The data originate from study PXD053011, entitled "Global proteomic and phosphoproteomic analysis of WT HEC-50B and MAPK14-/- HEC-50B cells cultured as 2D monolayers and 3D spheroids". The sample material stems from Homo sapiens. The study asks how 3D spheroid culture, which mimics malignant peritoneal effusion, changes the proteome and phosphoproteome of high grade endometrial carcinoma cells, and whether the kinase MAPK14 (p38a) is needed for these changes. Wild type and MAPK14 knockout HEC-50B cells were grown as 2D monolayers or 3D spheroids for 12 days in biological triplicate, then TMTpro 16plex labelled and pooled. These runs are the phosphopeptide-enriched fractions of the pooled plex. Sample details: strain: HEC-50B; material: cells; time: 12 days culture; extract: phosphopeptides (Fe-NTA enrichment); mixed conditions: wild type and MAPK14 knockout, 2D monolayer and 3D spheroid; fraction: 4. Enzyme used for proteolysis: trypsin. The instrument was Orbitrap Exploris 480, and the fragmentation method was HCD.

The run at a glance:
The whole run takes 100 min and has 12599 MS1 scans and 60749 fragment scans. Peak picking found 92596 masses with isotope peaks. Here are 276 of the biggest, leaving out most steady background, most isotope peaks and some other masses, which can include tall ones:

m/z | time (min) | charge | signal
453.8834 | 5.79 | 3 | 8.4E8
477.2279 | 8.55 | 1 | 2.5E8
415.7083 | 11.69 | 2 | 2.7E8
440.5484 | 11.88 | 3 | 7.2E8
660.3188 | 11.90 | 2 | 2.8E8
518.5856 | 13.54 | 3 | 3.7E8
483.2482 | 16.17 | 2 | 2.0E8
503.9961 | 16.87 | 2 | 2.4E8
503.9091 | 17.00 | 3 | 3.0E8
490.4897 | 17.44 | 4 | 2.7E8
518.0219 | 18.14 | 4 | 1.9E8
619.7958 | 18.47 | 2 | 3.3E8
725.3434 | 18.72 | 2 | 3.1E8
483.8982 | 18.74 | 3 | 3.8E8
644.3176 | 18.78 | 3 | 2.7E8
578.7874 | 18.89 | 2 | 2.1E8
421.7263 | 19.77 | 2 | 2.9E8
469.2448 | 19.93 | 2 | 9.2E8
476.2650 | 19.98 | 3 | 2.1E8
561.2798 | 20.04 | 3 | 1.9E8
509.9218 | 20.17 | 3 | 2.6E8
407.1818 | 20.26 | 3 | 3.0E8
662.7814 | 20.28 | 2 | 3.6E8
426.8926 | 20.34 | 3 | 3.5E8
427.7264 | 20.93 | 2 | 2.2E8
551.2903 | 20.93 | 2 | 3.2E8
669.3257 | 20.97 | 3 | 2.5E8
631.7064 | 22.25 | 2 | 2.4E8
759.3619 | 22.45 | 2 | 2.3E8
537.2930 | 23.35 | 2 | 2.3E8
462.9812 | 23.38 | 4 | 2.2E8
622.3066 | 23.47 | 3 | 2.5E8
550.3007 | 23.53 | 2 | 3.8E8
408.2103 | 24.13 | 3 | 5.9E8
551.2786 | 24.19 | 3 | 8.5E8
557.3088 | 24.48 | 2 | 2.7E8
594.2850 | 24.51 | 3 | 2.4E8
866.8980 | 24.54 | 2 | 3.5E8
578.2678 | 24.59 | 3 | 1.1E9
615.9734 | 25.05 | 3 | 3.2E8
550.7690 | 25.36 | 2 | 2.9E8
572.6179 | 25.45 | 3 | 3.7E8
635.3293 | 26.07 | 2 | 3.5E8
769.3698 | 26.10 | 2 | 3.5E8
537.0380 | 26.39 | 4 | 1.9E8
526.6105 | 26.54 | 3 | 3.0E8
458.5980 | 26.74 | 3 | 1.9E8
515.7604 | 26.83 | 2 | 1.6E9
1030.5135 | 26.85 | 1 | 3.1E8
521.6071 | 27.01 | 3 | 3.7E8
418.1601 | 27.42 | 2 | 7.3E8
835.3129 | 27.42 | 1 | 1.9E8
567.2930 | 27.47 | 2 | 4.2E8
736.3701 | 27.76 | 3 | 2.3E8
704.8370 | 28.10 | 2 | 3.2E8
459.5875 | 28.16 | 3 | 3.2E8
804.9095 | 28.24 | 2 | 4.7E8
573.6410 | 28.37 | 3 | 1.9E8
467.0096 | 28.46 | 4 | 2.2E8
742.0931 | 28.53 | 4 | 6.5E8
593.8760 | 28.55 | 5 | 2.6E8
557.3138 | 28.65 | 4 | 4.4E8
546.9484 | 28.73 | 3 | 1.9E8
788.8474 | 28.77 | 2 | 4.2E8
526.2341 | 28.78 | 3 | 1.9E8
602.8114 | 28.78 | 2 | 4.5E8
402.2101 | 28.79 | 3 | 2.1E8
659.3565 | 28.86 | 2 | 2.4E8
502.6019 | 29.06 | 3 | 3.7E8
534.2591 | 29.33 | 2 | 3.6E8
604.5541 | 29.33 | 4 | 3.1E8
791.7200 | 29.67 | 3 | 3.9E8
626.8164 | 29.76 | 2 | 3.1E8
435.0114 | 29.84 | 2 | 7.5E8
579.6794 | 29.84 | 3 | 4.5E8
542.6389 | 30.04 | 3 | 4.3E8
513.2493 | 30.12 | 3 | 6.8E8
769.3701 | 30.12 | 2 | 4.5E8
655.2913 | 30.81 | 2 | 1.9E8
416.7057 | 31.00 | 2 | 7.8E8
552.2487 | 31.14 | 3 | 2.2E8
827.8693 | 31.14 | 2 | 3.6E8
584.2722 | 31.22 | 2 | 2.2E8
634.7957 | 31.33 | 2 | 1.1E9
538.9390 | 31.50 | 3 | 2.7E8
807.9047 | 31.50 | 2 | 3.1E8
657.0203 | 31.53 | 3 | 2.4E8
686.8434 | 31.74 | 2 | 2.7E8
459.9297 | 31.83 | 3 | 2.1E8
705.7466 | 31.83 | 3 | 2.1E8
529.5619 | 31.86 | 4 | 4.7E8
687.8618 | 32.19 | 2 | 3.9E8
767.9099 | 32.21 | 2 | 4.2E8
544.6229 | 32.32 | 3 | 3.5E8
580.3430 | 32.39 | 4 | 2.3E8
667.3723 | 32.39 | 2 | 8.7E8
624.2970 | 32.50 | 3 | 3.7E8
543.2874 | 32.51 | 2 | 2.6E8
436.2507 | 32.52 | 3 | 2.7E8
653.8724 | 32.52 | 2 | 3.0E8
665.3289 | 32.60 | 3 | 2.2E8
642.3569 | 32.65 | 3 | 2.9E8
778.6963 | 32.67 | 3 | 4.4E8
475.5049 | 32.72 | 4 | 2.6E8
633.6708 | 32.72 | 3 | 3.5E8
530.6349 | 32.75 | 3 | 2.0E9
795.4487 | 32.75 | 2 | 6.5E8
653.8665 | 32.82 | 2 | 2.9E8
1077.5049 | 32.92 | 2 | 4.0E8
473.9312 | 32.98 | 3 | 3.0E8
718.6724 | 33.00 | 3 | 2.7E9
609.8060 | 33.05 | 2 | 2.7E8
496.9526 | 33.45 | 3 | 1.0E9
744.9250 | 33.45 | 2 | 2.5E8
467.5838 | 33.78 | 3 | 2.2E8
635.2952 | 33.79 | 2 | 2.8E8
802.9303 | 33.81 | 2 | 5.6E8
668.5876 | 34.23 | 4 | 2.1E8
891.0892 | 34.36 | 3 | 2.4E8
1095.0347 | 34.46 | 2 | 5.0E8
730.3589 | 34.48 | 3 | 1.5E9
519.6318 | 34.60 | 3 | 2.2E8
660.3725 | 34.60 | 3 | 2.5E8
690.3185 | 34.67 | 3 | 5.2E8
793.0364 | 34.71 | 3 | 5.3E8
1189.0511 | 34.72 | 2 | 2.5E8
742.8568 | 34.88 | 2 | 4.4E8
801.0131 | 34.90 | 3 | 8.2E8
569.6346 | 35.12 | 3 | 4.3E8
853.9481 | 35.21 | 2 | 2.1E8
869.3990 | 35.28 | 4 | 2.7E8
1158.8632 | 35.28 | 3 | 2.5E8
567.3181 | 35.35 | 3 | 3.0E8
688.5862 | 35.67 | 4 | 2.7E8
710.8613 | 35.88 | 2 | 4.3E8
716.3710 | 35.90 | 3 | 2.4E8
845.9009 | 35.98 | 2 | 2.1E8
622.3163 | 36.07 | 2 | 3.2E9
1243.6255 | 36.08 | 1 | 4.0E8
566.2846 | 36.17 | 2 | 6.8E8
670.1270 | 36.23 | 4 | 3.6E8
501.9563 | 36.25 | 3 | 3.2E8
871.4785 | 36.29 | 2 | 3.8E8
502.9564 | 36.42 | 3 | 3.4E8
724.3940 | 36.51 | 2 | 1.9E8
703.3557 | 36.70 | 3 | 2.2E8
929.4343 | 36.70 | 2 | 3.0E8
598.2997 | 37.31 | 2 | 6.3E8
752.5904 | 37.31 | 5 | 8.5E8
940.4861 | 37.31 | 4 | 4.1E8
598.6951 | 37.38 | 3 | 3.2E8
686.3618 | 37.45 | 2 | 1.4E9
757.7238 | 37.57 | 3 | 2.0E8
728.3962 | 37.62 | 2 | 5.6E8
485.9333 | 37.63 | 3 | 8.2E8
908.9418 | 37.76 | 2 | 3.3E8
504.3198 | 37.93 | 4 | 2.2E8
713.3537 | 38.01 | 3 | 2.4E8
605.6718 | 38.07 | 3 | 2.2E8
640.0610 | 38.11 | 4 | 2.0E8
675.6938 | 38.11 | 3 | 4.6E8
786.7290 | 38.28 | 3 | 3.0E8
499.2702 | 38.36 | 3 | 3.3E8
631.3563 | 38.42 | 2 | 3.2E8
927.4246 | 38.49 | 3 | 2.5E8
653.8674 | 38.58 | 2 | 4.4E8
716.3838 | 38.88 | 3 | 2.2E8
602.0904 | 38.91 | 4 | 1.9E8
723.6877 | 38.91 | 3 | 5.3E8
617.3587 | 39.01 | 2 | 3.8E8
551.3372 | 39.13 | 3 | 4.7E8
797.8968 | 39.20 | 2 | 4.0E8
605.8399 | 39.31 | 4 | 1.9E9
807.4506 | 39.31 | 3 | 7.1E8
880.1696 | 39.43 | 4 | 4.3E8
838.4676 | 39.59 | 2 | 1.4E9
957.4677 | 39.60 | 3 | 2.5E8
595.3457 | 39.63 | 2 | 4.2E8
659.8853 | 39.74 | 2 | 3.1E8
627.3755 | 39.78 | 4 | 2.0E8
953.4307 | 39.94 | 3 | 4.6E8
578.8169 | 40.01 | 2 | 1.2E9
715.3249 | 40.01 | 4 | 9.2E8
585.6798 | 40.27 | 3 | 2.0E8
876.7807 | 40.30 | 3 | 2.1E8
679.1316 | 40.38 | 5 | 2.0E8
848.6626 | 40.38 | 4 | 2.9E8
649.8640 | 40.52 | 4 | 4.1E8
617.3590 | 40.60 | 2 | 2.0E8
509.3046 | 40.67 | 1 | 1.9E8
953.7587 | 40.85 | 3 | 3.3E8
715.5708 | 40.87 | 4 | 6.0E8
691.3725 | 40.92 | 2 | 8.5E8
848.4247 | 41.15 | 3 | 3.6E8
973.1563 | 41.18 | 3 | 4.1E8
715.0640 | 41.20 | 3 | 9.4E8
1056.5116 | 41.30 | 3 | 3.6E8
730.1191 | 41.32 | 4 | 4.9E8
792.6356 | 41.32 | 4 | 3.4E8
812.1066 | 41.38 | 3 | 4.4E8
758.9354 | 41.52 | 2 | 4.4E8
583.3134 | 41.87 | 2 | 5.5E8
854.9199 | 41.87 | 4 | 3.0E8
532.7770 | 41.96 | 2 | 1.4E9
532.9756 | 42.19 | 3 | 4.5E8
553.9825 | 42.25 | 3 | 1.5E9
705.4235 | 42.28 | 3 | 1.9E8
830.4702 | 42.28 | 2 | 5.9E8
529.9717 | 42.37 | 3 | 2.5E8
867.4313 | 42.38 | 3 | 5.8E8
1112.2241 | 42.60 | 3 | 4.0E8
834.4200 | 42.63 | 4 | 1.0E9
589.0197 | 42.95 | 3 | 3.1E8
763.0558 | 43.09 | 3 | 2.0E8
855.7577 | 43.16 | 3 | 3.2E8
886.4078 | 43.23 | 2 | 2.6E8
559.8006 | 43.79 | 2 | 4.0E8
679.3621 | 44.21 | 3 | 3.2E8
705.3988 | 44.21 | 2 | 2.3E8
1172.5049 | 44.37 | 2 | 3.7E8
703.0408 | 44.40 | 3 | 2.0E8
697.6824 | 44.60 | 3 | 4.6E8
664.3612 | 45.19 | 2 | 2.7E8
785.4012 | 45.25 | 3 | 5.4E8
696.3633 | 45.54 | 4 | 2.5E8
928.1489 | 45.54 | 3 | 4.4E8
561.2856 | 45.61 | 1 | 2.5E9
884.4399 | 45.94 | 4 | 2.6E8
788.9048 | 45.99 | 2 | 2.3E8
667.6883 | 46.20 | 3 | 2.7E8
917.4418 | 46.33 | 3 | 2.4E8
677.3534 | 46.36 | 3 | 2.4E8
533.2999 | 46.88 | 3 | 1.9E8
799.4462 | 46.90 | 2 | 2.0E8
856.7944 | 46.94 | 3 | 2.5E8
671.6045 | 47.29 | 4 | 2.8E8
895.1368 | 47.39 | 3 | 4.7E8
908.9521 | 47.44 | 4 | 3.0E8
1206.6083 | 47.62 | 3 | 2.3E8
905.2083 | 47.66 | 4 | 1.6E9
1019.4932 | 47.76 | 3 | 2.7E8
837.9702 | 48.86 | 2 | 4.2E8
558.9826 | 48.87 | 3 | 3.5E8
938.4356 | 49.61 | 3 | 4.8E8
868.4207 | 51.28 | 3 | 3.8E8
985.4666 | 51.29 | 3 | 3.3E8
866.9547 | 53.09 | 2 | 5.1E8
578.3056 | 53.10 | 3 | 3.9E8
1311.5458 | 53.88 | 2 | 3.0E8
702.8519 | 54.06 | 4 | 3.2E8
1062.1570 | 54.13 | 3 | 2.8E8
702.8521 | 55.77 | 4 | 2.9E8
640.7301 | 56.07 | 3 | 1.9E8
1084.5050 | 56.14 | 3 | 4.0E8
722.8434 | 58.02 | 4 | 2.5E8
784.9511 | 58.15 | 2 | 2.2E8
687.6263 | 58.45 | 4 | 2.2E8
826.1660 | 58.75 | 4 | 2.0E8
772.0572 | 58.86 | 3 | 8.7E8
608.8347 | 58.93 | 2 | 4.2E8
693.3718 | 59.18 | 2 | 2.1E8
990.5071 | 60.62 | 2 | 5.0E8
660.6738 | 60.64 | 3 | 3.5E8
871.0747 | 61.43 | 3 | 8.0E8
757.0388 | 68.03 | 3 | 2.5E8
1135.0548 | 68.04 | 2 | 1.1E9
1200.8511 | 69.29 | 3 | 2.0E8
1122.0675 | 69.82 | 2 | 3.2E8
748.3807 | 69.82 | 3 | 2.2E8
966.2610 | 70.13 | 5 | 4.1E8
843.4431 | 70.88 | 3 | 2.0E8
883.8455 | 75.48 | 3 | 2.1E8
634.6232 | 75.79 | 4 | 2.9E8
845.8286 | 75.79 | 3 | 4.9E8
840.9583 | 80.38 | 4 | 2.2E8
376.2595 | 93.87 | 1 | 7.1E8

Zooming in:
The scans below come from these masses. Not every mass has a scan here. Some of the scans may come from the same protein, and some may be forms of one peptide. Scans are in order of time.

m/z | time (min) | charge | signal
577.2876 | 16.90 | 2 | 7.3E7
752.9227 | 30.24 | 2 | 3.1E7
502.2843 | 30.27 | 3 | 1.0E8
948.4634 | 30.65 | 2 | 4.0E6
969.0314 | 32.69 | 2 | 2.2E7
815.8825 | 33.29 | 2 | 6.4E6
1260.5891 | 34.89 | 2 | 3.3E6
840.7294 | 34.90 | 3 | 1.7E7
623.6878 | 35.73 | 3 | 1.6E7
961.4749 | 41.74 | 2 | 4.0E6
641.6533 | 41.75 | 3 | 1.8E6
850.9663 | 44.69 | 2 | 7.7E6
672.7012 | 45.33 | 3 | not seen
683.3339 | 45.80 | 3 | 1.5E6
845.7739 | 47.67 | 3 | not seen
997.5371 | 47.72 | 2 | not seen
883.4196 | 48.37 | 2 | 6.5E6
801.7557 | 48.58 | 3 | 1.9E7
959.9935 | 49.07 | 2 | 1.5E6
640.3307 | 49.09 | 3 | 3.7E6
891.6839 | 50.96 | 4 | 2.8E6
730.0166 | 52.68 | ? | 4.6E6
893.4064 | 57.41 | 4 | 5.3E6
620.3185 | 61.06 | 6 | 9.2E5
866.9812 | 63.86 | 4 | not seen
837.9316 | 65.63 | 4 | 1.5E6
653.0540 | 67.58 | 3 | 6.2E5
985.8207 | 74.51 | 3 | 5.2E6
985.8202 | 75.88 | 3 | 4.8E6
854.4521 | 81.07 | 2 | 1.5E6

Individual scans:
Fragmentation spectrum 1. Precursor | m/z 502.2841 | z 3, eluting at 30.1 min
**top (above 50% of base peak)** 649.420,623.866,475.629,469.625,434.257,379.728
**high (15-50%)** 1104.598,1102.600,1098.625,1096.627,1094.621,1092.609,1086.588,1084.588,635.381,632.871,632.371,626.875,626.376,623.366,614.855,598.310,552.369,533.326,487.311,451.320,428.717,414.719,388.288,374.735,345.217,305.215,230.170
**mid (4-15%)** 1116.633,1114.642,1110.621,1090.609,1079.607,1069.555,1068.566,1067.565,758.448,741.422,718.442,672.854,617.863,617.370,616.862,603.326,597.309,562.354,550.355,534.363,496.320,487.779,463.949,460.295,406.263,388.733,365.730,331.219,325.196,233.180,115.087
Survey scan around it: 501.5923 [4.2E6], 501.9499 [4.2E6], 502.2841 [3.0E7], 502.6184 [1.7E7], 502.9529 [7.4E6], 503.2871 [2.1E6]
Identified fragments: y1 +K[+304.2071] at 451.320, y2 +T at 552.369, y3 +P at 649.420, b1 +[+304.2071]-E at 434.257, b2 +V at 533.326, b3++ +R at 345.217, b4++ +S[+79.9663] at 428.717, y2-H2O at 534.363, y4-H3PO4 at 718.442, y6-H3PO4++ at 487.311, b4-H3PO4 at 758.448, b4-H3PO4++ at 379.728, a1 at 406.263, precursor-H3PO4+++ at 469.625, intact tag at 305.215
Call: [+304.2071]-EVRS[+79.9663]PTK[+304.2071]
Confidence: 0.99

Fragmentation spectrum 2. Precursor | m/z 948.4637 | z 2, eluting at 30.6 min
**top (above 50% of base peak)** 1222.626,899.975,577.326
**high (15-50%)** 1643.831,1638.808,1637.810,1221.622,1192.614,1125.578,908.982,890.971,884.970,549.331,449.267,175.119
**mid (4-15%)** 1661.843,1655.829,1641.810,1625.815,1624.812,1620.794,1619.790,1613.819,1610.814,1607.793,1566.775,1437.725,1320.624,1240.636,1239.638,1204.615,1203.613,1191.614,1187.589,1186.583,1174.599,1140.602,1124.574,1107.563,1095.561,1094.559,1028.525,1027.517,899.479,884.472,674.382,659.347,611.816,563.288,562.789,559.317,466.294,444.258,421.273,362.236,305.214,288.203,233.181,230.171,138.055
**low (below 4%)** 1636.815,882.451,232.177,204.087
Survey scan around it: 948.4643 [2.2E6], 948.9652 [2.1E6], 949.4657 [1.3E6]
Identified fragments: y1 +R at 175.119, y2 +L at 288.203, b1 +[+304.2071]-G at 362.236, b2 +S at 449.267, b3 +Q at 577.326, b4 +P at 674.382, y4-H3PO4 at 444.258, y6-H3PO4 at 659.347, y10-H3PO4 at 1027.517, y11-H3PO4 at 1124.574, y11-H3PO4++ at 562.789, y12-H3PO4 at 1221.622, b3-H2O at 559.317, a2 at 421.273, a3 at 549.331, precursor-H3PO4++ at 899.479, intact tag at 305.214
Call: [+304.2071]-GSQPPPAAESQSS[+79.9663]LR
Confidence: 0.65
Other possibilities: [+304.2071]-GSQPPPAAESQS[+79.9663]SLR - 0.25; [+304.2071]-GSQPPPAAES[+79.9663]QSSLR - 0.05
Positional isomers that this scan does not fully resolve.

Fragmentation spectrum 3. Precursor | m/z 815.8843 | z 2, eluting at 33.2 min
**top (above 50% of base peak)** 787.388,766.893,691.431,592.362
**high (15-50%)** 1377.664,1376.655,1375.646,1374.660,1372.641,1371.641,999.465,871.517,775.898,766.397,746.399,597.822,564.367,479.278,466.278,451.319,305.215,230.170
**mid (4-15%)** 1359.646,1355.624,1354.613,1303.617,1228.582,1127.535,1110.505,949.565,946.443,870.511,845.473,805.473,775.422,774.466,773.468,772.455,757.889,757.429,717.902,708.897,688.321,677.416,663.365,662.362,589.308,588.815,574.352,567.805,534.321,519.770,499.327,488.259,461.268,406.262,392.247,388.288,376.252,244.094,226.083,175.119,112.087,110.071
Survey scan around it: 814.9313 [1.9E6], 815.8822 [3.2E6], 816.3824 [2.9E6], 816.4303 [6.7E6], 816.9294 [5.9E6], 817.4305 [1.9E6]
Identified fragments: y1 +R at 175.119, y4 +QNA at 488.259, b1 +[+304.2071]-T at 406.262, b2 +Q at 534.321, b4 +PD at 746.399, b5 +V at 845.473, y6-H3PO4 at 688.321, y7-H3PO4 at 787.388, y9-H3PO4 at 999.465, y10-H3PO4 at 1127.535, precursor-H3PO4++ at 766.893, immonium R-NH3 at 112.087, intact tag at 305.215
Call: [+304.2071]-TQPDVMS[+79.9663]QNAR
Confidence: 0.99

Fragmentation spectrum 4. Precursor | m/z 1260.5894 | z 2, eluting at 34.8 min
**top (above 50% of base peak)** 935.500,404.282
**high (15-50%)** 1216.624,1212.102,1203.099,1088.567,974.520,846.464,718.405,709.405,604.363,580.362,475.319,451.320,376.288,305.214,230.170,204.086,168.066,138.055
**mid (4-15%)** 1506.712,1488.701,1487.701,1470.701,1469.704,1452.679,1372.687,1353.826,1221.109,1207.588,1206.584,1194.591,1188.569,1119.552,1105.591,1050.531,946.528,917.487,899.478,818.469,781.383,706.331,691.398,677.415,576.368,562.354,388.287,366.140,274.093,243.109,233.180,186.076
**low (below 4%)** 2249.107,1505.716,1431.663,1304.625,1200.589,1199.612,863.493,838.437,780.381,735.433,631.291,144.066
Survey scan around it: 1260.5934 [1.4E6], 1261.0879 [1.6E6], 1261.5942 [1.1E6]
Identified fragments: y1 +K[+304.2071] at 451.320, y2 +E at 580.362, y3 +E at 709.405, y5 +PE at 935.500, y6 +D at 1050.531, b1 +[+304.2071]-V at 404.282, b2 +A at 475.319, b3 +E at 604.363, b4 +N at 718.405, b5 +Q at 846.464, b6 +Q at 974.520, b7 +N at 1088.567, b8 +Q at 1216.624, y2-H2O at 562.354, y3-H2O at 691.398, y5-H2O at 917.487, y7-H3PO4 at 1119.552, y8-H3PO4 at 1206.584, b10-H3PO4 at 1372.687, b11-H3PO4 at 1487.701, a1 at 376.288, a3 at 576.368, a5 at 818.469, a6 at 946.528, int NQ at 243.109, intact tag at 305.214, b11-H3PO4 isotope at 1488.701
Call: [+304.2071]-VAENQQNQSS[+79.9663]DPEEEK[+304.2071]
Confidence: 0.90
Other possibilities: [+304.2071]-VAENQQNQS[+79.9663]SDPEEEK[+304.2071] - 0.05
Positional isomers that this scan does not fully resolve.

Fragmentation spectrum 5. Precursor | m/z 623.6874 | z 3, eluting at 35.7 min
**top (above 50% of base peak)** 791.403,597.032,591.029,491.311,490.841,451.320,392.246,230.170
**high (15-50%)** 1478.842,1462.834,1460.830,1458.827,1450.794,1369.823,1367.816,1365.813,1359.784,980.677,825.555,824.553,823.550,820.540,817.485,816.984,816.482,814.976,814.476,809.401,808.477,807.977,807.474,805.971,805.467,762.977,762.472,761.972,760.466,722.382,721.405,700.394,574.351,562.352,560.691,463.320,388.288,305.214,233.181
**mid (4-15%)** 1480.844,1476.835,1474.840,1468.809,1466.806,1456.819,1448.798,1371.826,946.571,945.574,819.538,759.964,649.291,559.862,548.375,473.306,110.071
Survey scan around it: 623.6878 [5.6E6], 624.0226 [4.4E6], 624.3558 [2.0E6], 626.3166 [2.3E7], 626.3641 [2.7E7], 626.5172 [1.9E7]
Identified fragments: y1 +K[+304.2071] at 451.320, y3 +PK[+304.2071] at 980.677, y3++ at 490.841, b1 +[+304.2071]-S at 392.246, b2 +V at 491.311, b3 +A at 562.352, b4 +C[+57.0215] at 722.382, b2-H2O at 473.306, b5-H3PO4 at 791.403, a2 at 463.320, precursor-H3PO4+++ at 591.029, intact tag at 305.214
Call: [+304.2071]-SVAC[+57.0215]S[+79.9663]PK[+304.2071]K[+304.2071]
Confidence: 0.99

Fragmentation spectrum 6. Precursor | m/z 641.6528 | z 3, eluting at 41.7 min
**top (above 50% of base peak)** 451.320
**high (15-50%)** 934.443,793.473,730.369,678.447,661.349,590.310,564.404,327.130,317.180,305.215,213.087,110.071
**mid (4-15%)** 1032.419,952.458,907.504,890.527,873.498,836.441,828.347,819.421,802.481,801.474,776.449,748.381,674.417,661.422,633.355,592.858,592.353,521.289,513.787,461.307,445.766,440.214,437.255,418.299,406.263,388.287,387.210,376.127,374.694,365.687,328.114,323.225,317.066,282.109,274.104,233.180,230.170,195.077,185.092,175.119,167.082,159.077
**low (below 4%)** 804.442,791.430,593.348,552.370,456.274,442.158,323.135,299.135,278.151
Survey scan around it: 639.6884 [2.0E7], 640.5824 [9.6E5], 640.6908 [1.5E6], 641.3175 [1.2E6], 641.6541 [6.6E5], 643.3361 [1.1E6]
Identified fragments: y1 +K[+304.2071] at 451.320, y2 +L at 564.404, y3 +N at 678.447, y4 +D at 793.473, y5 +P at 890.527, y5++ at 445.766, b1 +[+304.2071]-T at 406.263, b2 +D at 521.289, b7 at 1032.419, y3-NH3 at 661.422, y4-NH3 at 776.449, y5-NH3 at 873.498, y5-NH3++ at 437.255, b3-H3PO4 at 590.310, b4-H3PO4 at 661.349, b5-H3PO4 at 748.381, b5-H2O at 828.347, b6-H3PO4 at 819.421, b7-H3PO4 at 934.443, int AS at 159.077, int DP-CO at 185.092, int DP at 213.087, int SAD at 274.104, int PDN at 327.130, int DPD at 328.114, int PDNL at 440.214, int DPDN at 442.158, intact tag at 305.215
Call: [+304.2071]-TDS[+79.9663]ASADPDNLK[+304.2071] selected as M+1
Confidence: 0.95

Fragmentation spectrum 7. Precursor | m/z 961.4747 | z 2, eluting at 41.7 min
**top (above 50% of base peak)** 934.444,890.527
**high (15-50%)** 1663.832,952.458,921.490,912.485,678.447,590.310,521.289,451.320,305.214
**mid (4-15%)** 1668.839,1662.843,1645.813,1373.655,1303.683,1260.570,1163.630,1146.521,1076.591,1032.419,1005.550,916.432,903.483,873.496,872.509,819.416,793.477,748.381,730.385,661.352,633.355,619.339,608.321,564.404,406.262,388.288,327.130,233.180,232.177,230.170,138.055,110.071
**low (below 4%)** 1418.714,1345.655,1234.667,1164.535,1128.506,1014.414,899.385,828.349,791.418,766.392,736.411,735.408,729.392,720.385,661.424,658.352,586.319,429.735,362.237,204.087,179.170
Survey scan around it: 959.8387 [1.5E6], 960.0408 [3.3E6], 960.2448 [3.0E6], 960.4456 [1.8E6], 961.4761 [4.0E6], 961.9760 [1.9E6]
Identified fragments: y1 +K[+304.2071] at 451.320, y2 +L at 564.404, y3 +N at 678.447, y4 +D at 793.477, y5 +P at 890.527, y6 +D at 1005.550, y7 +A at 1076.591, y8 +S at 1163.630, y9 +A at 1234.667, b1 +[+304.2071]-T at 406.262, b2 +D at 521.289, b7 at 1032.419, y3-NH3 at 661.424, y5-H2O at 872.509, y5-NH3 at 873.496, y10-H3PO4 at 1303.683, y11-H3PO4 at 1418.714, b3-H3PO4 at 590.310, b4-H3PO4 at 661.352, b5-H3PO4 at 748.381, b5-H2O at 828.349, b6-H3PO4 at 819.416, b6-H2O at 899.385, b7-H3PO4 at 934.444, b7-H2O at 1014.414, b9-H3PO4 at 1146.521, b10-H3PO4 at 1260.570, b11-H3PO4 at 1373.655, precursor-H3PO4++ at 912.485, int PDN at 327.130, intact tag at 305.214
Call: [+304.2071]-TDS[+79.9663]ASADPDNLK[+304.2071]
Confidence: 0.98

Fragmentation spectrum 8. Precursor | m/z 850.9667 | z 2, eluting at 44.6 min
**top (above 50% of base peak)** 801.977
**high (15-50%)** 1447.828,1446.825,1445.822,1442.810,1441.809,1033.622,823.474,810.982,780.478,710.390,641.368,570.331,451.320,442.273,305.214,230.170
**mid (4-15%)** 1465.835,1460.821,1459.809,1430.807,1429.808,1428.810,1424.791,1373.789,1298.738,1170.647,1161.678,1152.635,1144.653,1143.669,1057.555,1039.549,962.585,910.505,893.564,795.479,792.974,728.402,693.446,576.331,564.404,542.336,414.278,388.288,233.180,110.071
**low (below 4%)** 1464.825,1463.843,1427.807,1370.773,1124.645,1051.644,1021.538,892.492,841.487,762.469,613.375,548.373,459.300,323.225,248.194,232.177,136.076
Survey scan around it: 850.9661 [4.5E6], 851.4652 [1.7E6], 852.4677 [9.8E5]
Identified fragments: y1 +K[+304.2071] at 451.320, y2 +L at 564.404, y3 +E at 693.446, y4 +S at 780.478, y5 +I at 893.564, b1 +[+304.2071]-H at 442.273, b2 +Q at 570.331, b3 +A at 641.368, y4-H2O at 762.469, y6-H3PO4 at 962.585, y7-H3PO4 at 1033.622, y8-H3PO4 at 1161.678, b4-H3PO4 at 710.390, b5-H3PO4 at 823.474, b6-H3PO4 at 910.505, b7-H3PO4 at 1039.549, b8-H3PO4 at 1152.635, a1 at 414.278, a2 at 542.336, a3 at 613.375, precursor-H3PO4++ at 801.977, immonium H at 110.071, intact tag at 305.214
Call: [+304.2071]-HQAS[+79.9663]ISELK[+304.2071]
Confidence: 0.60
Other possibilities: [+304.2071]-HQASIS[+79.9663]ELK[+304.2071] - 0.35
Positional isomers that this scan does not fully resolve.

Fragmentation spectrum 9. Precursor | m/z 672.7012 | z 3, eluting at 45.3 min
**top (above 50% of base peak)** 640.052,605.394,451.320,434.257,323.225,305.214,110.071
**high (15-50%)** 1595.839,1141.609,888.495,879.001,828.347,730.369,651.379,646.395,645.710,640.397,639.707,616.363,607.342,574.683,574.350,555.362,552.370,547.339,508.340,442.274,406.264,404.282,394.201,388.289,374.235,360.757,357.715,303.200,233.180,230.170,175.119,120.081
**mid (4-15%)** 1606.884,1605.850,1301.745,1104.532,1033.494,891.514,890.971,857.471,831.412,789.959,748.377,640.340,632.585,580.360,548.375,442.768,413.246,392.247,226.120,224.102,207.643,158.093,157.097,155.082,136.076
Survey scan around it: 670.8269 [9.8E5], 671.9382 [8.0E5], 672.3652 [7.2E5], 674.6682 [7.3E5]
Identified fragments: y1 +K[+304.2071] at 451.320, y3++ +IR at 360.757, y8++ at 574.350, y10 +PG at 1301.745, y10++ at 651.379, b1 +[+304.2071]-E at 434.257, b2 +I at 547.339, b3-H3PO4 at 616.363, b6-H3PO4 at 857.471, a1 at 406.264, precursor-H3PO4+++ at 639.707, intact tag at 305.214
Call: [+304.2071]-EIS[+79.9663]PGSGPGEIRK[+304.2071] selected as M+1
Confidence: 0.99

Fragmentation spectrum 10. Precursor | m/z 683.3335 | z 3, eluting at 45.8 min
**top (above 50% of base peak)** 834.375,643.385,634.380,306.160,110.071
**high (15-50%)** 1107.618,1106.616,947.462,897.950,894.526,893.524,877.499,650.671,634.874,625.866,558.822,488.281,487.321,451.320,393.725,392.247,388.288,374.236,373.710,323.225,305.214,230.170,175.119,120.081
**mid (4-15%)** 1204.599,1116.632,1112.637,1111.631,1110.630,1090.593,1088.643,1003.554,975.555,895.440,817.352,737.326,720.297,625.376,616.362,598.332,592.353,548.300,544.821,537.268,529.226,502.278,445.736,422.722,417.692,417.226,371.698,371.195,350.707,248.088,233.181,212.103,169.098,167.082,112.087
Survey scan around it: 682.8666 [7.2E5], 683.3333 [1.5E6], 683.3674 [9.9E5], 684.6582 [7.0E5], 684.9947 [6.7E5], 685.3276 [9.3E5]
Identified fragments: y1 +R at 175.119, y2 +M at 306.160, y6 at 737.326, y7 +P at 834.375, y7++ at 417.692, y8 +L at 947.462, y11 +SGI at 1204.599, y6-NH3 at 720.297, y7-NH3 at 817.352, b4-H3PO4++ at 373.710, b5-H3PO4++ at 417.226, b6-H3PO4++ at 445.736, b7-H3PO4 at 1003.554, b7-H3PO4++ at 502.278, b8-H3PO4 at 1116.632, b8-H3PO4++ at 558.822, precursor-H3PO4+++ at 650.671, int PNTTD at 529.226, immonium R-NH3 at 112.087, intact tag at 305.214
Call: [+304.2071]-RSES[+79.9663]SGILPNTTDMR
Confidence: 0.85
Other possibilities: [+304.2071]-RS[+79.9663]ESSGILPNTTDMR - 0.10
Positional isomers that this scan does not fully resolve.

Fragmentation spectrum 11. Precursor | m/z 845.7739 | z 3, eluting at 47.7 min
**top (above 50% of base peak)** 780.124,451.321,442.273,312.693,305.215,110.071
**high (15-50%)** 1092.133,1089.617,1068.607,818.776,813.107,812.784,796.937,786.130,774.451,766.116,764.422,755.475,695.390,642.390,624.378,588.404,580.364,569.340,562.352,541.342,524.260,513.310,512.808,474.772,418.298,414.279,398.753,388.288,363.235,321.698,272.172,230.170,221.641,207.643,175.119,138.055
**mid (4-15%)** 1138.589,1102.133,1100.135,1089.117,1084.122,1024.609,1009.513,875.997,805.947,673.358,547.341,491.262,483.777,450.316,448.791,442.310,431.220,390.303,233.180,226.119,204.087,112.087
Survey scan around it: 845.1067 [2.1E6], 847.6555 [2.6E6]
Identified fragments: none made
Call: none found

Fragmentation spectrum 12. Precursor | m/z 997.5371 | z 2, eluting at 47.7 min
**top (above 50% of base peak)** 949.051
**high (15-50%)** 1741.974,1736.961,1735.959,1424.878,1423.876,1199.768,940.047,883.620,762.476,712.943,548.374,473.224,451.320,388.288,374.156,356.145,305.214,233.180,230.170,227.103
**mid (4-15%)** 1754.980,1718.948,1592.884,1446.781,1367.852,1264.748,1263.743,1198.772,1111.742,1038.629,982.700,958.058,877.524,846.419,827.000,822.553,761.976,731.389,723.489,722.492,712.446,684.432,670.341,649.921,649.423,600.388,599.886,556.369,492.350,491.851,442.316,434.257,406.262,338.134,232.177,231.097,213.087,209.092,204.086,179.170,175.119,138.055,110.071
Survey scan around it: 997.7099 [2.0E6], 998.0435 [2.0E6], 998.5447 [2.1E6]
Identified fragments: y1 +K[+304.2071] at 451.320, y2 +K[+304.2071] at 883.620, y3 +V at 982.700, y4 +E at 1111.742, y5 +S at 1198.772, y6++ +V at 649.423, b3 +[+42.0106]-TTE at 374.156, b4 +V at 473.224, y8-H3PO4 at 1423.876, y8-H3PO4++ at 712.446, y9-H3PO4++ at 761.976, b2-H2O at 227.103, b3-H2O at 356.145, intact tag at 305.214, y6++ isotope at 649.921, y5 isotope at 1199.768
Call: [+42.0106]-TTEVGS[+79.9663]VSEVK[+304.2071]K[+304.2071]
Confidence: 0.99

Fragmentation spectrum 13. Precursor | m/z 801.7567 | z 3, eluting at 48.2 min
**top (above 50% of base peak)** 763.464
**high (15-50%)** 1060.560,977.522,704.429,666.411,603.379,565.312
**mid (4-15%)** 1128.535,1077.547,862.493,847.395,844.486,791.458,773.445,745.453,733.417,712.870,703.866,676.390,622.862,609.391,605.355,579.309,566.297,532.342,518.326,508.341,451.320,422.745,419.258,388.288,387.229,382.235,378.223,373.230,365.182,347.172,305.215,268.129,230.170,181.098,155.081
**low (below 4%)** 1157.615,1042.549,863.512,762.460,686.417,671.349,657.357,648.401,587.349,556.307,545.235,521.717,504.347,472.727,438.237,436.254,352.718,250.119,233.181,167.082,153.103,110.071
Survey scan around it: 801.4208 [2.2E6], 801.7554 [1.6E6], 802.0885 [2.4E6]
Identified fragments: y1 +K[+304.2071] at 451.320, y2 +G at 508.341, y3 +T at 609.391, y4 +G at 666.411, y5 +P at 763.464, y5++ at 382.235, y10++ at 622.862, b1 +[+304.2071]-N at 419.258, b2 +L at 532.342, b3 +A at 603.379, b4 +T at 704.429, b5 +S at 791.458, b6 +A at 862.493, b7 +D at 977.522, y4-H2O at 648.401, y5-H2O at 745.453, y5-H2O++ at 373.230, b4-H2O at 686.417, b5-H2O at 773.445, b6-H2O at 844.486, b8-H3PO4 at 1060.560, b9-H3PO4 at 1157.615, a2 at 504.347, int PG at 155.081, intact tag at 305.215
Call: [+304.2071]-NLATSADT[+79.9663]PPSTVPGTGK[+304.2071] selected as M+1
Confidence: 0.99

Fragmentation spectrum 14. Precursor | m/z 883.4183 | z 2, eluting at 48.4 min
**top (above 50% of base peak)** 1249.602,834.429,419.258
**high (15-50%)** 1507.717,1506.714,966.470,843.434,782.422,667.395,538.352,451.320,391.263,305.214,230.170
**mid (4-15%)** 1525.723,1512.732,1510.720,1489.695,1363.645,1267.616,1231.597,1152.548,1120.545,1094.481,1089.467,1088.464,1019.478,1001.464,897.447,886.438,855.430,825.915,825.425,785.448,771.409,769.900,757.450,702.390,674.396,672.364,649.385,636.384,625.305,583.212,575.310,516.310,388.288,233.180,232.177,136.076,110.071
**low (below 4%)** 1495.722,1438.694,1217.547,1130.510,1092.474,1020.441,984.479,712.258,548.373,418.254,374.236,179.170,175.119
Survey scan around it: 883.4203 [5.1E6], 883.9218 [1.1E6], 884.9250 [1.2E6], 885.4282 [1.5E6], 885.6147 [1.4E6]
Identified fragments: y1 +K[+304.2071] at 451.320, y2 +S at 538.352, y3 +E at 667.395, y4 +D at 782.422, y5 +D at 897.447, b1 +[+304.2071]-N at 419.258, b2 +P at 516.310, b3 +W at 702.390, y3-H2O at 649.385, y6-H3PO4 at 966.470, y7-H3PO4 at 1152.548, y8-H3PO4 at 1249.602, y8-H3PO4++ at 625.305, b4-H3PO4 at 771.409, b5-H3PO4 at 886.438, b6-H3PO4 at 1001.464, b7-H3PO4 at 1130.510, b8-H3PO4 at 1217.547, a1 at 391.263, a3 at 674.396, precursor-H3PO4++ at 834.429, intact tag at 305.214
Call: [+304.2071]-NPWS[+79.9663]DDESK[+304.2071]
Confidence: 0.99

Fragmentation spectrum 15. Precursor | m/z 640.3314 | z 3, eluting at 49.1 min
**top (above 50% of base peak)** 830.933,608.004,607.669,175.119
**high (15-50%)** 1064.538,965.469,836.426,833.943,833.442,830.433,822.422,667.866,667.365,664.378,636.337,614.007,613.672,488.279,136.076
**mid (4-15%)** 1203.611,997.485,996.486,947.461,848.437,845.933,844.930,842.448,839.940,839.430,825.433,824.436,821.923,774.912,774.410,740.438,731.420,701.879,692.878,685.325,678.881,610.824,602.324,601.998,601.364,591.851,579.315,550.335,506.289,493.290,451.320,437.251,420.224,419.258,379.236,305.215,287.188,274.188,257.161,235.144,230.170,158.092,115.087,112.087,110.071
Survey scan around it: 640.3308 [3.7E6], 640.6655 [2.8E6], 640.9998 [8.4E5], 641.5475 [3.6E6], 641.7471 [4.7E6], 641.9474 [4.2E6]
Identified fragments: y1 +R at 175.119, y2 +V at 274.188, y3 +Y at 437.251, y4 +I at 550.335, y5 +N at 664.378, y7 +GD at 836.426, y8 +E at 965.469, y9 +V at 1064.538, y10++ +R at 610.824, y11++ +L at 667.365, b1 +[+304.2071]-N at 419.258, b9++ at 685.325, y1-NH3 at 158.092, y2-NH3 at 257.161, y3-NH3 at 420.224, y8-H2O at 947.461, y10-NH3 at 1203.611, y12-H3PO4++ at 701.879, b2-H3PO4 at 488.279, b3-H3PO4 at 601.364, b4-H3PO4++ at 379.236, b6-H3PO4++ at 493.290, b8-H3PO4++ at 579.315, b9-H3PO4++ at 636.337, b10-H3PO4++ at 692.878, b11-H3PO4++ at 774.410, precursor-H3PO4+++ at 607.669, immonium R-NH3 at 112.087, immonium Y at 136.076, intact tag at 305.215, precursor-H3PO4+++ isotope at 608.004, y11++ isotope at 667.866, b11-H3PO4++ isotope at 774.912
Call: [+304.2071]-NS[+79.9663]LRVEGDNIYVR
Confidence: 0.99

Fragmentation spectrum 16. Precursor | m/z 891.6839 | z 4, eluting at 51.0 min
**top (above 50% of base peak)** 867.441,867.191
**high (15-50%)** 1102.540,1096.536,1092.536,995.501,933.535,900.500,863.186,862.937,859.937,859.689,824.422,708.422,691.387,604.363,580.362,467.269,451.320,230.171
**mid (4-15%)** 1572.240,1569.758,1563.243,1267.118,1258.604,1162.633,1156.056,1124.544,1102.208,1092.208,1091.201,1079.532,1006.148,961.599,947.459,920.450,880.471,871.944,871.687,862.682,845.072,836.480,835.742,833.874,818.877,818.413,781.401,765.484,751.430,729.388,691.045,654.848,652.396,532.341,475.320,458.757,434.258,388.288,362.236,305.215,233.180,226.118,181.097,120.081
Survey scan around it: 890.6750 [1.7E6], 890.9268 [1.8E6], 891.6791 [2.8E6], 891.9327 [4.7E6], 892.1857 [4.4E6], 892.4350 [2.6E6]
Identified fragments: y1 +K[+304.2071] at 451.320, y2 +E at 580.362, y3 +Q at 708.422, y4 +Q at 836.480, y5 +P at 933.535, y5++ at 467.269, y7 +TQ at 1162.633, y13++ at 900.500, y15+++ +RD at 691.045, y16+++ +D at 729.388, b1 +[+304.2071]-G at 362.236, b2 +I at 475.320, b3 +E at 604.363, b4 +F at 751.430, b5 +E at 880.471, b6 +D at 995.501, b7 +E at 1124.544, y5-NH3++ at 458.757, b12-H3PO4++ at 833.874, b20-H3PO4++ at 1267.118, precursor-H3PO4++++ at 867.191, int QP at 226.118, immonium F at 120.081, intact tag at 305.215, precursor-H3PO4++++ isotope at 867.441
Call: [+304.2071]-GIEFEDESS[+79.9663]DRDARPALETQPQQEK[+304.2071]
Confidence: 0.50
Other possibilities: [+304.2071]-GIEFEDES[+79.9663]SDRDARPALETQPQQEK[+304.2071] - 0.45
Positional isomers that this scan does not fully resolve.

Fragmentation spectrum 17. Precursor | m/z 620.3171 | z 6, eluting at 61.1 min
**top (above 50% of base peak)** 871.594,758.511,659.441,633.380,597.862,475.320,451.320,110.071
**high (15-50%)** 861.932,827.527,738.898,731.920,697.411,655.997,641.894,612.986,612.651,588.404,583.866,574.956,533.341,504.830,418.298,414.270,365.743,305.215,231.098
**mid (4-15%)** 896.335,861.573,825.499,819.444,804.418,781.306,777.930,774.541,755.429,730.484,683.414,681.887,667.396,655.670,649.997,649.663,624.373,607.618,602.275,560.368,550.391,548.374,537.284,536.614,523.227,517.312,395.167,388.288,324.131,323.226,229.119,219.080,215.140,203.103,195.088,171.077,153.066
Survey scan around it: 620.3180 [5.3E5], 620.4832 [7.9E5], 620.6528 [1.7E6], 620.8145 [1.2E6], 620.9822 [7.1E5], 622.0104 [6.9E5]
Identified fragments: y1 +K[+304.2071] at 451.320, y2 +V at 550.391, b1 +[+304.2071]-L at 418.298, b2 +G at 475.320, b3 +L at 588.404, b4 +A at 659.441, b5 +V at 758.511, b6 +I at 871.594, b7++ +H at 504.830, b8++ +G at 533.341, b9++ +E at 597.862, b10++ +A at 633.380, y5-CH4SO at 827.527, b10-H2O++ at 624.373, b13-NH3++ at 819.444, int HG at 195.088, int TE-CO at 203.103, int LD at 229.119, int TE at 231.098, int HGE at 324.131, int HGEA at 395.167, immonium H at 110.071, intact tag at 305.215
Call: [+304.2071]-LGLAVIHGEAQC[+57.0215]TELDM[+15.9949]DDGRHSPPM[+15.9949]VK[+304.2071]
Confidence: 0.98

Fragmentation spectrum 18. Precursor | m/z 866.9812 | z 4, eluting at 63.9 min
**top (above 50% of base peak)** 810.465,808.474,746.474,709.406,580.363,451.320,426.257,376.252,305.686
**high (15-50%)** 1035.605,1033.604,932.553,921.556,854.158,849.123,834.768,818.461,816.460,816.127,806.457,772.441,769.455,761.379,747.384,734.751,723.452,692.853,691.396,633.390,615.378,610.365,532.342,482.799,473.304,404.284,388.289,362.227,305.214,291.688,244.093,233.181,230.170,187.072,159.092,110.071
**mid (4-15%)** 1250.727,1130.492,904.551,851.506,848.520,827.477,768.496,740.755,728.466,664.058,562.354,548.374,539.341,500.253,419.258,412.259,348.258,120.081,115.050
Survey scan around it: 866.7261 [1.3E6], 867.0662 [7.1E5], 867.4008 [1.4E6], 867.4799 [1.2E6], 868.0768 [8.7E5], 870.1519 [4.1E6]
Identified fragments: y1 +K[+304.2071] at 451.320, y2 +E at 580.363, y3 +E at 709.406, y4 +V at 808.474, y5 +I at 921.556, y6 +N at 1035.605, b1 +[+304.2071]-A at 376.252, b2 +P at 473.304, b3 +H at 610.365, b3++ at 305.686, b4 +L at 723.452, b4++ at 362.227, b5 +Q at 851.506, b5++ at 426.257, b6++ +L at 482.799, b7++ +I at 539.341, b10++ +EGK[+304.2071] at 848.520, y2-H2O at 562.354, y3-H2O at 691.396, a1 at 348.258, int EG at 187.072, immonium H at 110.071, intact tag at 305.214
Call: [+304.2071]-APHLQLIEGK[+304.2071]SS[+79.9663]HETLNIVEEK[+304.2071]
Confidence: 0.45
Other possibilities: [+304.2071]-APHLQLIEGK[+304.2071]S[+79.9663]SHETLNIVEEK[+304.2071] - 0.30; [+304.2071]-APHLQLIEGK[+304.2071]SSHET[+79.9663]LNIVEEK[+304.2071] - 0.20
Positional isomers that this scan does not fully resolve.

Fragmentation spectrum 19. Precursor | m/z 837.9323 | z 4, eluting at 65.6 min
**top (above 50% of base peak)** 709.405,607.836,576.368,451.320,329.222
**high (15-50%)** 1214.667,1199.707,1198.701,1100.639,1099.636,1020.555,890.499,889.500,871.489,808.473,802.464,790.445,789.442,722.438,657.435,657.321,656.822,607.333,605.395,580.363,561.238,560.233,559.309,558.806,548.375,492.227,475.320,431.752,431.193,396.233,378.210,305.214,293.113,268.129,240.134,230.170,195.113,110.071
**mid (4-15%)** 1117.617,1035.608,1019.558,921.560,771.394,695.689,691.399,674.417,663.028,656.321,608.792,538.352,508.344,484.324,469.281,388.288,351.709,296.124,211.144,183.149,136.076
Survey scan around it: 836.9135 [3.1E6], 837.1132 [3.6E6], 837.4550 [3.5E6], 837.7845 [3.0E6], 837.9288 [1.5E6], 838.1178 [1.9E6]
Identified fragments: y1 +K[+304.2071] at 451.320, y2 +E at 580.363, y3 +E at 709.405, y4 +V at 808.473, y5 +I at 921.560, y6 +N at 1035.608, b3++ +[+304.2071]-RIT[+79.9663] at 378.210, y3-H2O at 691.399, b3-H3PO4 at 657.435, b3-H3PO4++ at 329.222, immonium H at 110.071, intact tag at 305.214
Call: [+304.2071]-RIT[+79.9663]PLS[+79.9663]LQTQGSSHETLNIVEEK[+304.2071]
Confidence: 0.30
Other possibilities: [+304.2071]-RIT[+79.9663]PLSLQTQGSS[+79.9663]HETLNIVEEK[+304.2071] - 0.25; [+304.2071]-RIT[+79.9663]PLSLQTQGS[+79.9663]SHETLNIVEEK[+304.2071] - 0.20; [+304.2071]-RIT[+79.9663]PLSLQT[+79.9663]QGSSHETLNIVEEK[+304.2071] - 0.10
Positional isomers that this scan does not fully resolve.

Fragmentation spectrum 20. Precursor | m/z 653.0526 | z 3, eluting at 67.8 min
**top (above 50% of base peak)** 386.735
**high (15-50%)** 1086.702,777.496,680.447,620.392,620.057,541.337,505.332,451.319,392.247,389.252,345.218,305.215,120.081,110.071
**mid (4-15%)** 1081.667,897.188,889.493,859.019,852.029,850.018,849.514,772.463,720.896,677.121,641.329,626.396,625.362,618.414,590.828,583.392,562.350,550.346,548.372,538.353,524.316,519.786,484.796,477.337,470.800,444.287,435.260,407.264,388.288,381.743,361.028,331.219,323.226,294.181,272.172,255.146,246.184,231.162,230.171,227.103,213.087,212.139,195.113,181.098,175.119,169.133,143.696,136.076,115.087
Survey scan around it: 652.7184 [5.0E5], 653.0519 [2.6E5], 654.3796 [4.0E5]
Identified fragments: y1 +R at 175.119, y2 +P at 272.172, y5 +VLV at 583.392, y6 +P at 680.447, y7 +P at 777.496, y7++ at 389.252, y10 +PVL at 1086.702, b1++ +[+304.2071]-R at 231.162, b3++ +VE at 345.218, y2-NH3 at 255.146, y11-H2O++ at 625.362, b4-H3PO4 at 772.463, b4-H3PO4++ at 386.735, b5-H3PO4++ at 435.260, b6-H3PO4++ at 484.796, b7-H3PO4 at 1081.667, b7-H3PO4++ at 541.337, precursor-H3PO4+++ at 620.057, int PP at 195.113, int PPV at 294.181, int PVLP at 407.264, intact tag at 305.215, precursor-H3PO4+++ isotope at 620.392
Call: [+304.2071]-RVET[+79.9663]PVLPPVLVPR selected as M+1
Confidence: 0.99

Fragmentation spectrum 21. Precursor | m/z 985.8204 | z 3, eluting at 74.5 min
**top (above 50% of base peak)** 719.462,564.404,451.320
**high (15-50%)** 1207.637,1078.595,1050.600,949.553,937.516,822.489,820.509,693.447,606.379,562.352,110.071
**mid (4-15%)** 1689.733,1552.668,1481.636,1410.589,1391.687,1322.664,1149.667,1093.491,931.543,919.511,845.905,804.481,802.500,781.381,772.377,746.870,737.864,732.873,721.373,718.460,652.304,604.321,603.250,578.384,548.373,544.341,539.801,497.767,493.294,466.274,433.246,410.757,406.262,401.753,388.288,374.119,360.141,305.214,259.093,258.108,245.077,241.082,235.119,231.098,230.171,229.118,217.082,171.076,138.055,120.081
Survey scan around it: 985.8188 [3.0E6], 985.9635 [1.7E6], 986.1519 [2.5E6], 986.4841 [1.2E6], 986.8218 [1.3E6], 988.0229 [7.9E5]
Identified fragments: y1 +K[+304.2071] at 451.320, y2 +L at 564.404, y3 +E at 693.447, y4 +E at 822.489, y5 +D at 937.516, y6 +L at 1050.600, y7 +V at 1149.667, b1 +[+304.2071]-T at 406.262, b2 +S at 493.294, b3 +L at 606.379, b4 +I at 719.462, b5 +T at 820.509, b6 +E at 949.553, b7 +E at 1078.595, b8 +E at 1207.637, b9 +D at 1322.664, y4-H2O at 804.481, y5-H2O at 919.511, b5-H2O at 802.500, b6-H2O at 931.543, b10-H3PO4 at 1391.687, a3 at 578.384, int SE at 217.082, int EV at 229.118, int TE at 231.098, int EE-H2O at 241.082, int ED at 245.077, int EE at 259.093, int TEE at 360.141, int EED at 374.119, intact tag at 305.214
Call: [+304.2071]-TSLITEEEDS[+79.9663]TSEVLDEELK[+304.2071]
Confidence: 0.65
Other possibilities: [+304.2071]-TSLITEEEDST[+79.9663]SEVLDEELK[+304.2071] - 0.15; [+304.2071]-TSLITEEEDSTS[+79.9663]EVLDEELK[+304.2071] - 0.15
Positional isomers that this scan does not fully resolve.

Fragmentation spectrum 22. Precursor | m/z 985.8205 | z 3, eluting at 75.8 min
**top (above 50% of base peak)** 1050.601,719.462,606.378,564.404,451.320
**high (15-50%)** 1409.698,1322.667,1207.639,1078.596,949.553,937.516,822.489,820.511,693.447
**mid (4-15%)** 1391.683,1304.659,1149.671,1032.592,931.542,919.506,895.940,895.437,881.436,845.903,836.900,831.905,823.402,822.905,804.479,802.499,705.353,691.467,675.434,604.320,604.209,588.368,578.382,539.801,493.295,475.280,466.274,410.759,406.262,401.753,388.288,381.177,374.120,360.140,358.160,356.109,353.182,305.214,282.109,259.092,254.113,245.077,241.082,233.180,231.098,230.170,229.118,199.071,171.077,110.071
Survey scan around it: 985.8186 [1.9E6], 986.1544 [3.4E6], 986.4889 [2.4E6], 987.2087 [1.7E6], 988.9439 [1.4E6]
Identified fragments: y1 +K[+304.2071] at 451.320, y2 +L at 564.404, y3 +E at 693.447, y4 +E at 822.489, y5 +D at 937.516, y6 +L at 1050.601, y7 +V at 1149.671, b1 +[+304.2071]-T at 406.262, b2 +S at 493.295, b3 +L at 606.378, b4 +I at 719.462, b5 +T at 820.511, b6 +E at 949.553, b7 +E at 1078.596, b8 +E at 1207.639, b9 +D at 1322.667, b10 +S at 1409.698, y3-H2O at 675.434, y4-H2O at 804.479, y5-H2O at 919.506, y6-H2O at 1032.592, b2-H2O at 475.280, b3-H2O at 588.368, b5-H2O at 802.499, b6-H2O at 931.542, b9-H2O at 1304.659, b10-H2O at 1391.683, a3 at 578.382, a4 at 691.467, int EV at 229.118, int TE at 231.098, int EE-H2O at 241.082, int ED at 245.077, int EE at 259.092, int EED-H2O at 356.109, int LDE at 358.160, int TEE at 360.140, int EED at 374.120, intact tag at 305.214
Call: [+304.2071]-TSLITEEEDSTS[+79.9663]EVLDEELK[+304.2071]
Confidence: 0.75
Other possibilities: [+304.2071]-TSLITEEEDST[+79.9663]SEVLDEELK[+304.2071] - 0.20
Positional isomers that this scan does not fully resolve.

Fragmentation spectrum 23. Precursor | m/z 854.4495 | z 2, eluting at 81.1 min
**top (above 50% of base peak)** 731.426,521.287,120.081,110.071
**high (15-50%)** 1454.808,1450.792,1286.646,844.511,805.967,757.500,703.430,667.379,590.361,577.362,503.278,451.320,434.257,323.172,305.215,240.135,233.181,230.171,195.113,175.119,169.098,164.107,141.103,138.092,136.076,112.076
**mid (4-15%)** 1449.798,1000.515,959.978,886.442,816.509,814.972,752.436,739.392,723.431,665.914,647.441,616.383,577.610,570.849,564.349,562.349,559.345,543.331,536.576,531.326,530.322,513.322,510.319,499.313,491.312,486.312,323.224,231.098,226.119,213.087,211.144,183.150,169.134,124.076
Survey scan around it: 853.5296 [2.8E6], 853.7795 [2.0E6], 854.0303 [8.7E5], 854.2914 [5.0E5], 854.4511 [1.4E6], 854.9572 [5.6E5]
Identified fragments: y1 +K[+304.2071] at 451.320, b2 +[+304.2071]-SE at 521.287, b4 +PL at 731.426, b5 +L at 844.511, b2-H2O at 503.278, a4 at 703.430, intact tag at 305.215
Call: [+304.2071]-SEPLLMS[+79.9663]DK[+304.2071]
Confidence: 0.60

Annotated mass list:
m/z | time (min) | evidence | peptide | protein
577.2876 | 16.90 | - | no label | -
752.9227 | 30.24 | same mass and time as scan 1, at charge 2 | [+304.2071]-EVRS[+79.9663]PTK[+304.2071] | EPB41L2
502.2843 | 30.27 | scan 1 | [+304.2071]-EVRS[+79.9663]PTK[+304.2071] | EPB41L2
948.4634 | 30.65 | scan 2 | [+304.2071]-GSQPPPAAESQSS[+79.9663]LR (site uncertain) | EPB41L2
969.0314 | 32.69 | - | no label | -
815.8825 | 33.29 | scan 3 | [+304.2071]-TQPDVMS[+79.9663]QNAR | SMG1
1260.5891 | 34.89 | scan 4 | [+304.2071]-VAENQQNQSS[+79.9663]DPEEEK[+304.2071] (site uncertain) | EPB41L2
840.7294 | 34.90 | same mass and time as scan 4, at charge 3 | [+304.2071]-VAENQQNQSS[+79.9663]DPEEEK[+304.2071] (site uncertain) | EPB41L2
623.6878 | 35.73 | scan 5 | [+304.2071]-SVAC[+57.0215]S[+79.9663]PK[+304.2071]K[+304.2071] | SMG1
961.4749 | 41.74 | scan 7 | [+304.2071]-TDS[+79.9663]ASADPDNLK[+304.2071] | SMG1
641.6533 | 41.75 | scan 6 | [+304.2071]-TDS[+79.9663]ASADPDNLK[+304.2071] selected as M+1 | SMG1
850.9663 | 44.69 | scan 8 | [+304.2071]-HQAS[+79.9663]ISELK[+304.2071] (site uncertain) | EPB41L2
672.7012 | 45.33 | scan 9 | [+304.2071]-EIS[+79.9663]PGSGPGEIRK[+304.2071] selected as M+1 | EPB41L2
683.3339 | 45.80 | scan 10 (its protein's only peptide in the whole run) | [+304.2071]-RSES[+79.9663]SGILPNTTDMR (site uncertain) | AKAP1 (rests on one peptide)
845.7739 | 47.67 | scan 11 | no label | -
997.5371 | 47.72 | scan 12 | [+42.0106]-TTEVGS[+79.9663]VSEVK[+304.2071]K[+304.2071] | EPB41L2
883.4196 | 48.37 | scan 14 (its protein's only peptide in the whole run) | [+304.2071]-NPWS[+79.9663]DDESK[+304.2071] | TOP2B (rests on one peptide)
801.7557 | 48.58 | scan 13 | [+304.2071]-NLATSADT[+79.9663]PPSTVPGTGK[+304.2071] selected as M+1 | SMG1
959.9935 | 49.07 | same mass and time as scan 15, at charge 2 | [+304.2071]-NS[+79.9663]LRVEGDNIYVR | EPB41L2
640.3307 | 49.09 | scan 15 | [+304.2071]-NS[+79.9663]LRVEGDNIYVR | EPB41L2
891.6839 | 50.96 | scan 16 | [+304.2071]-GIEFEDESS[+79.9663]DRDARPALETQPQQEK[+304.2071] (site uncertain) | FAM169A
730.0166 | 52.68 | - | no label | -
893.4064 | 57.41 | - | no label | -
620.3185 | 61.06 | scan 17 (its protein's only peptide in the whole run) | [+304.2071]-LGLAVIHGEAQC[+57.0215]TELDM[+15.9949]DDGRHSPPM[+15.9949]VK[+304.2071] | PRPSAP1 (rests on one peptide)
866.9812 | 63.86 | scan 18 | [+304.2071]-APHLQLIEGK[+304.2071]SS[+79.9663]HETLNIVEEK[+304.2071] (site uncertain) | a variant or close relative of EPB41L2
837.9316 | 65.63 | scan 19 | [+304.2071]-RIT[+79.9663]PLS[+79.9663]LQTQGSSHETLNIVEEK[+304.2071] (only a guess) | EPB41L2, if the peptide is right
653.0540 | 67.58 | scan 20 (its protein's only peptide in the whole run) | [+304.2071]-RVET[+79.9663]PVLPPVLVPR selected as M+1 | SMAD2 (or a close relative) (rests on one peptide)
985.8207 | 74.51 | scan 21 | [+304.2071]-TSLITEEEDS[+79.9663]TSEVLDEELK[+304.2071] (site uncertain) | FAM169A
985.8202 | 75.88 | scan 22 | [+304.2071]-TSLITEEEDSTS[+79.9663]EVLDEELK[+304.2071] (site uncertain) | FAM169A
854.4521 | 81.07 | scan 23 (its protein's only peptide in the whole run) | [+304.2071]-SEPLLMS[+79.9663]DK[+304.2071] (uncertain) | PCDHGA5, if the peptide is right (rests on one peptide)

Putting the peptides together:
- Scans 1, 2, 4, 8, 9, 12, 15 and 18: 8 peptides of Band 4.1-like protein 2 (EPB41L2, O43491) or of its close relatives. Scan 19 may belong here too.
- Scans 3, 5, 6, 7 and 13: 4 peptides of Serine/threonine-protein kinase SMG1 (SMG1, Q96Q15). These scans cover residues 32-43, 3550-3560 and 3566-3591 of its 3661 residues.
- Scans 16, 21 and 22: 2 peptides of Soluble lamin-associated protein of 75 kDa (FAM169A, Q9Y6X4). These scans cover residues 391-415 and 438-457 of its 670 residues.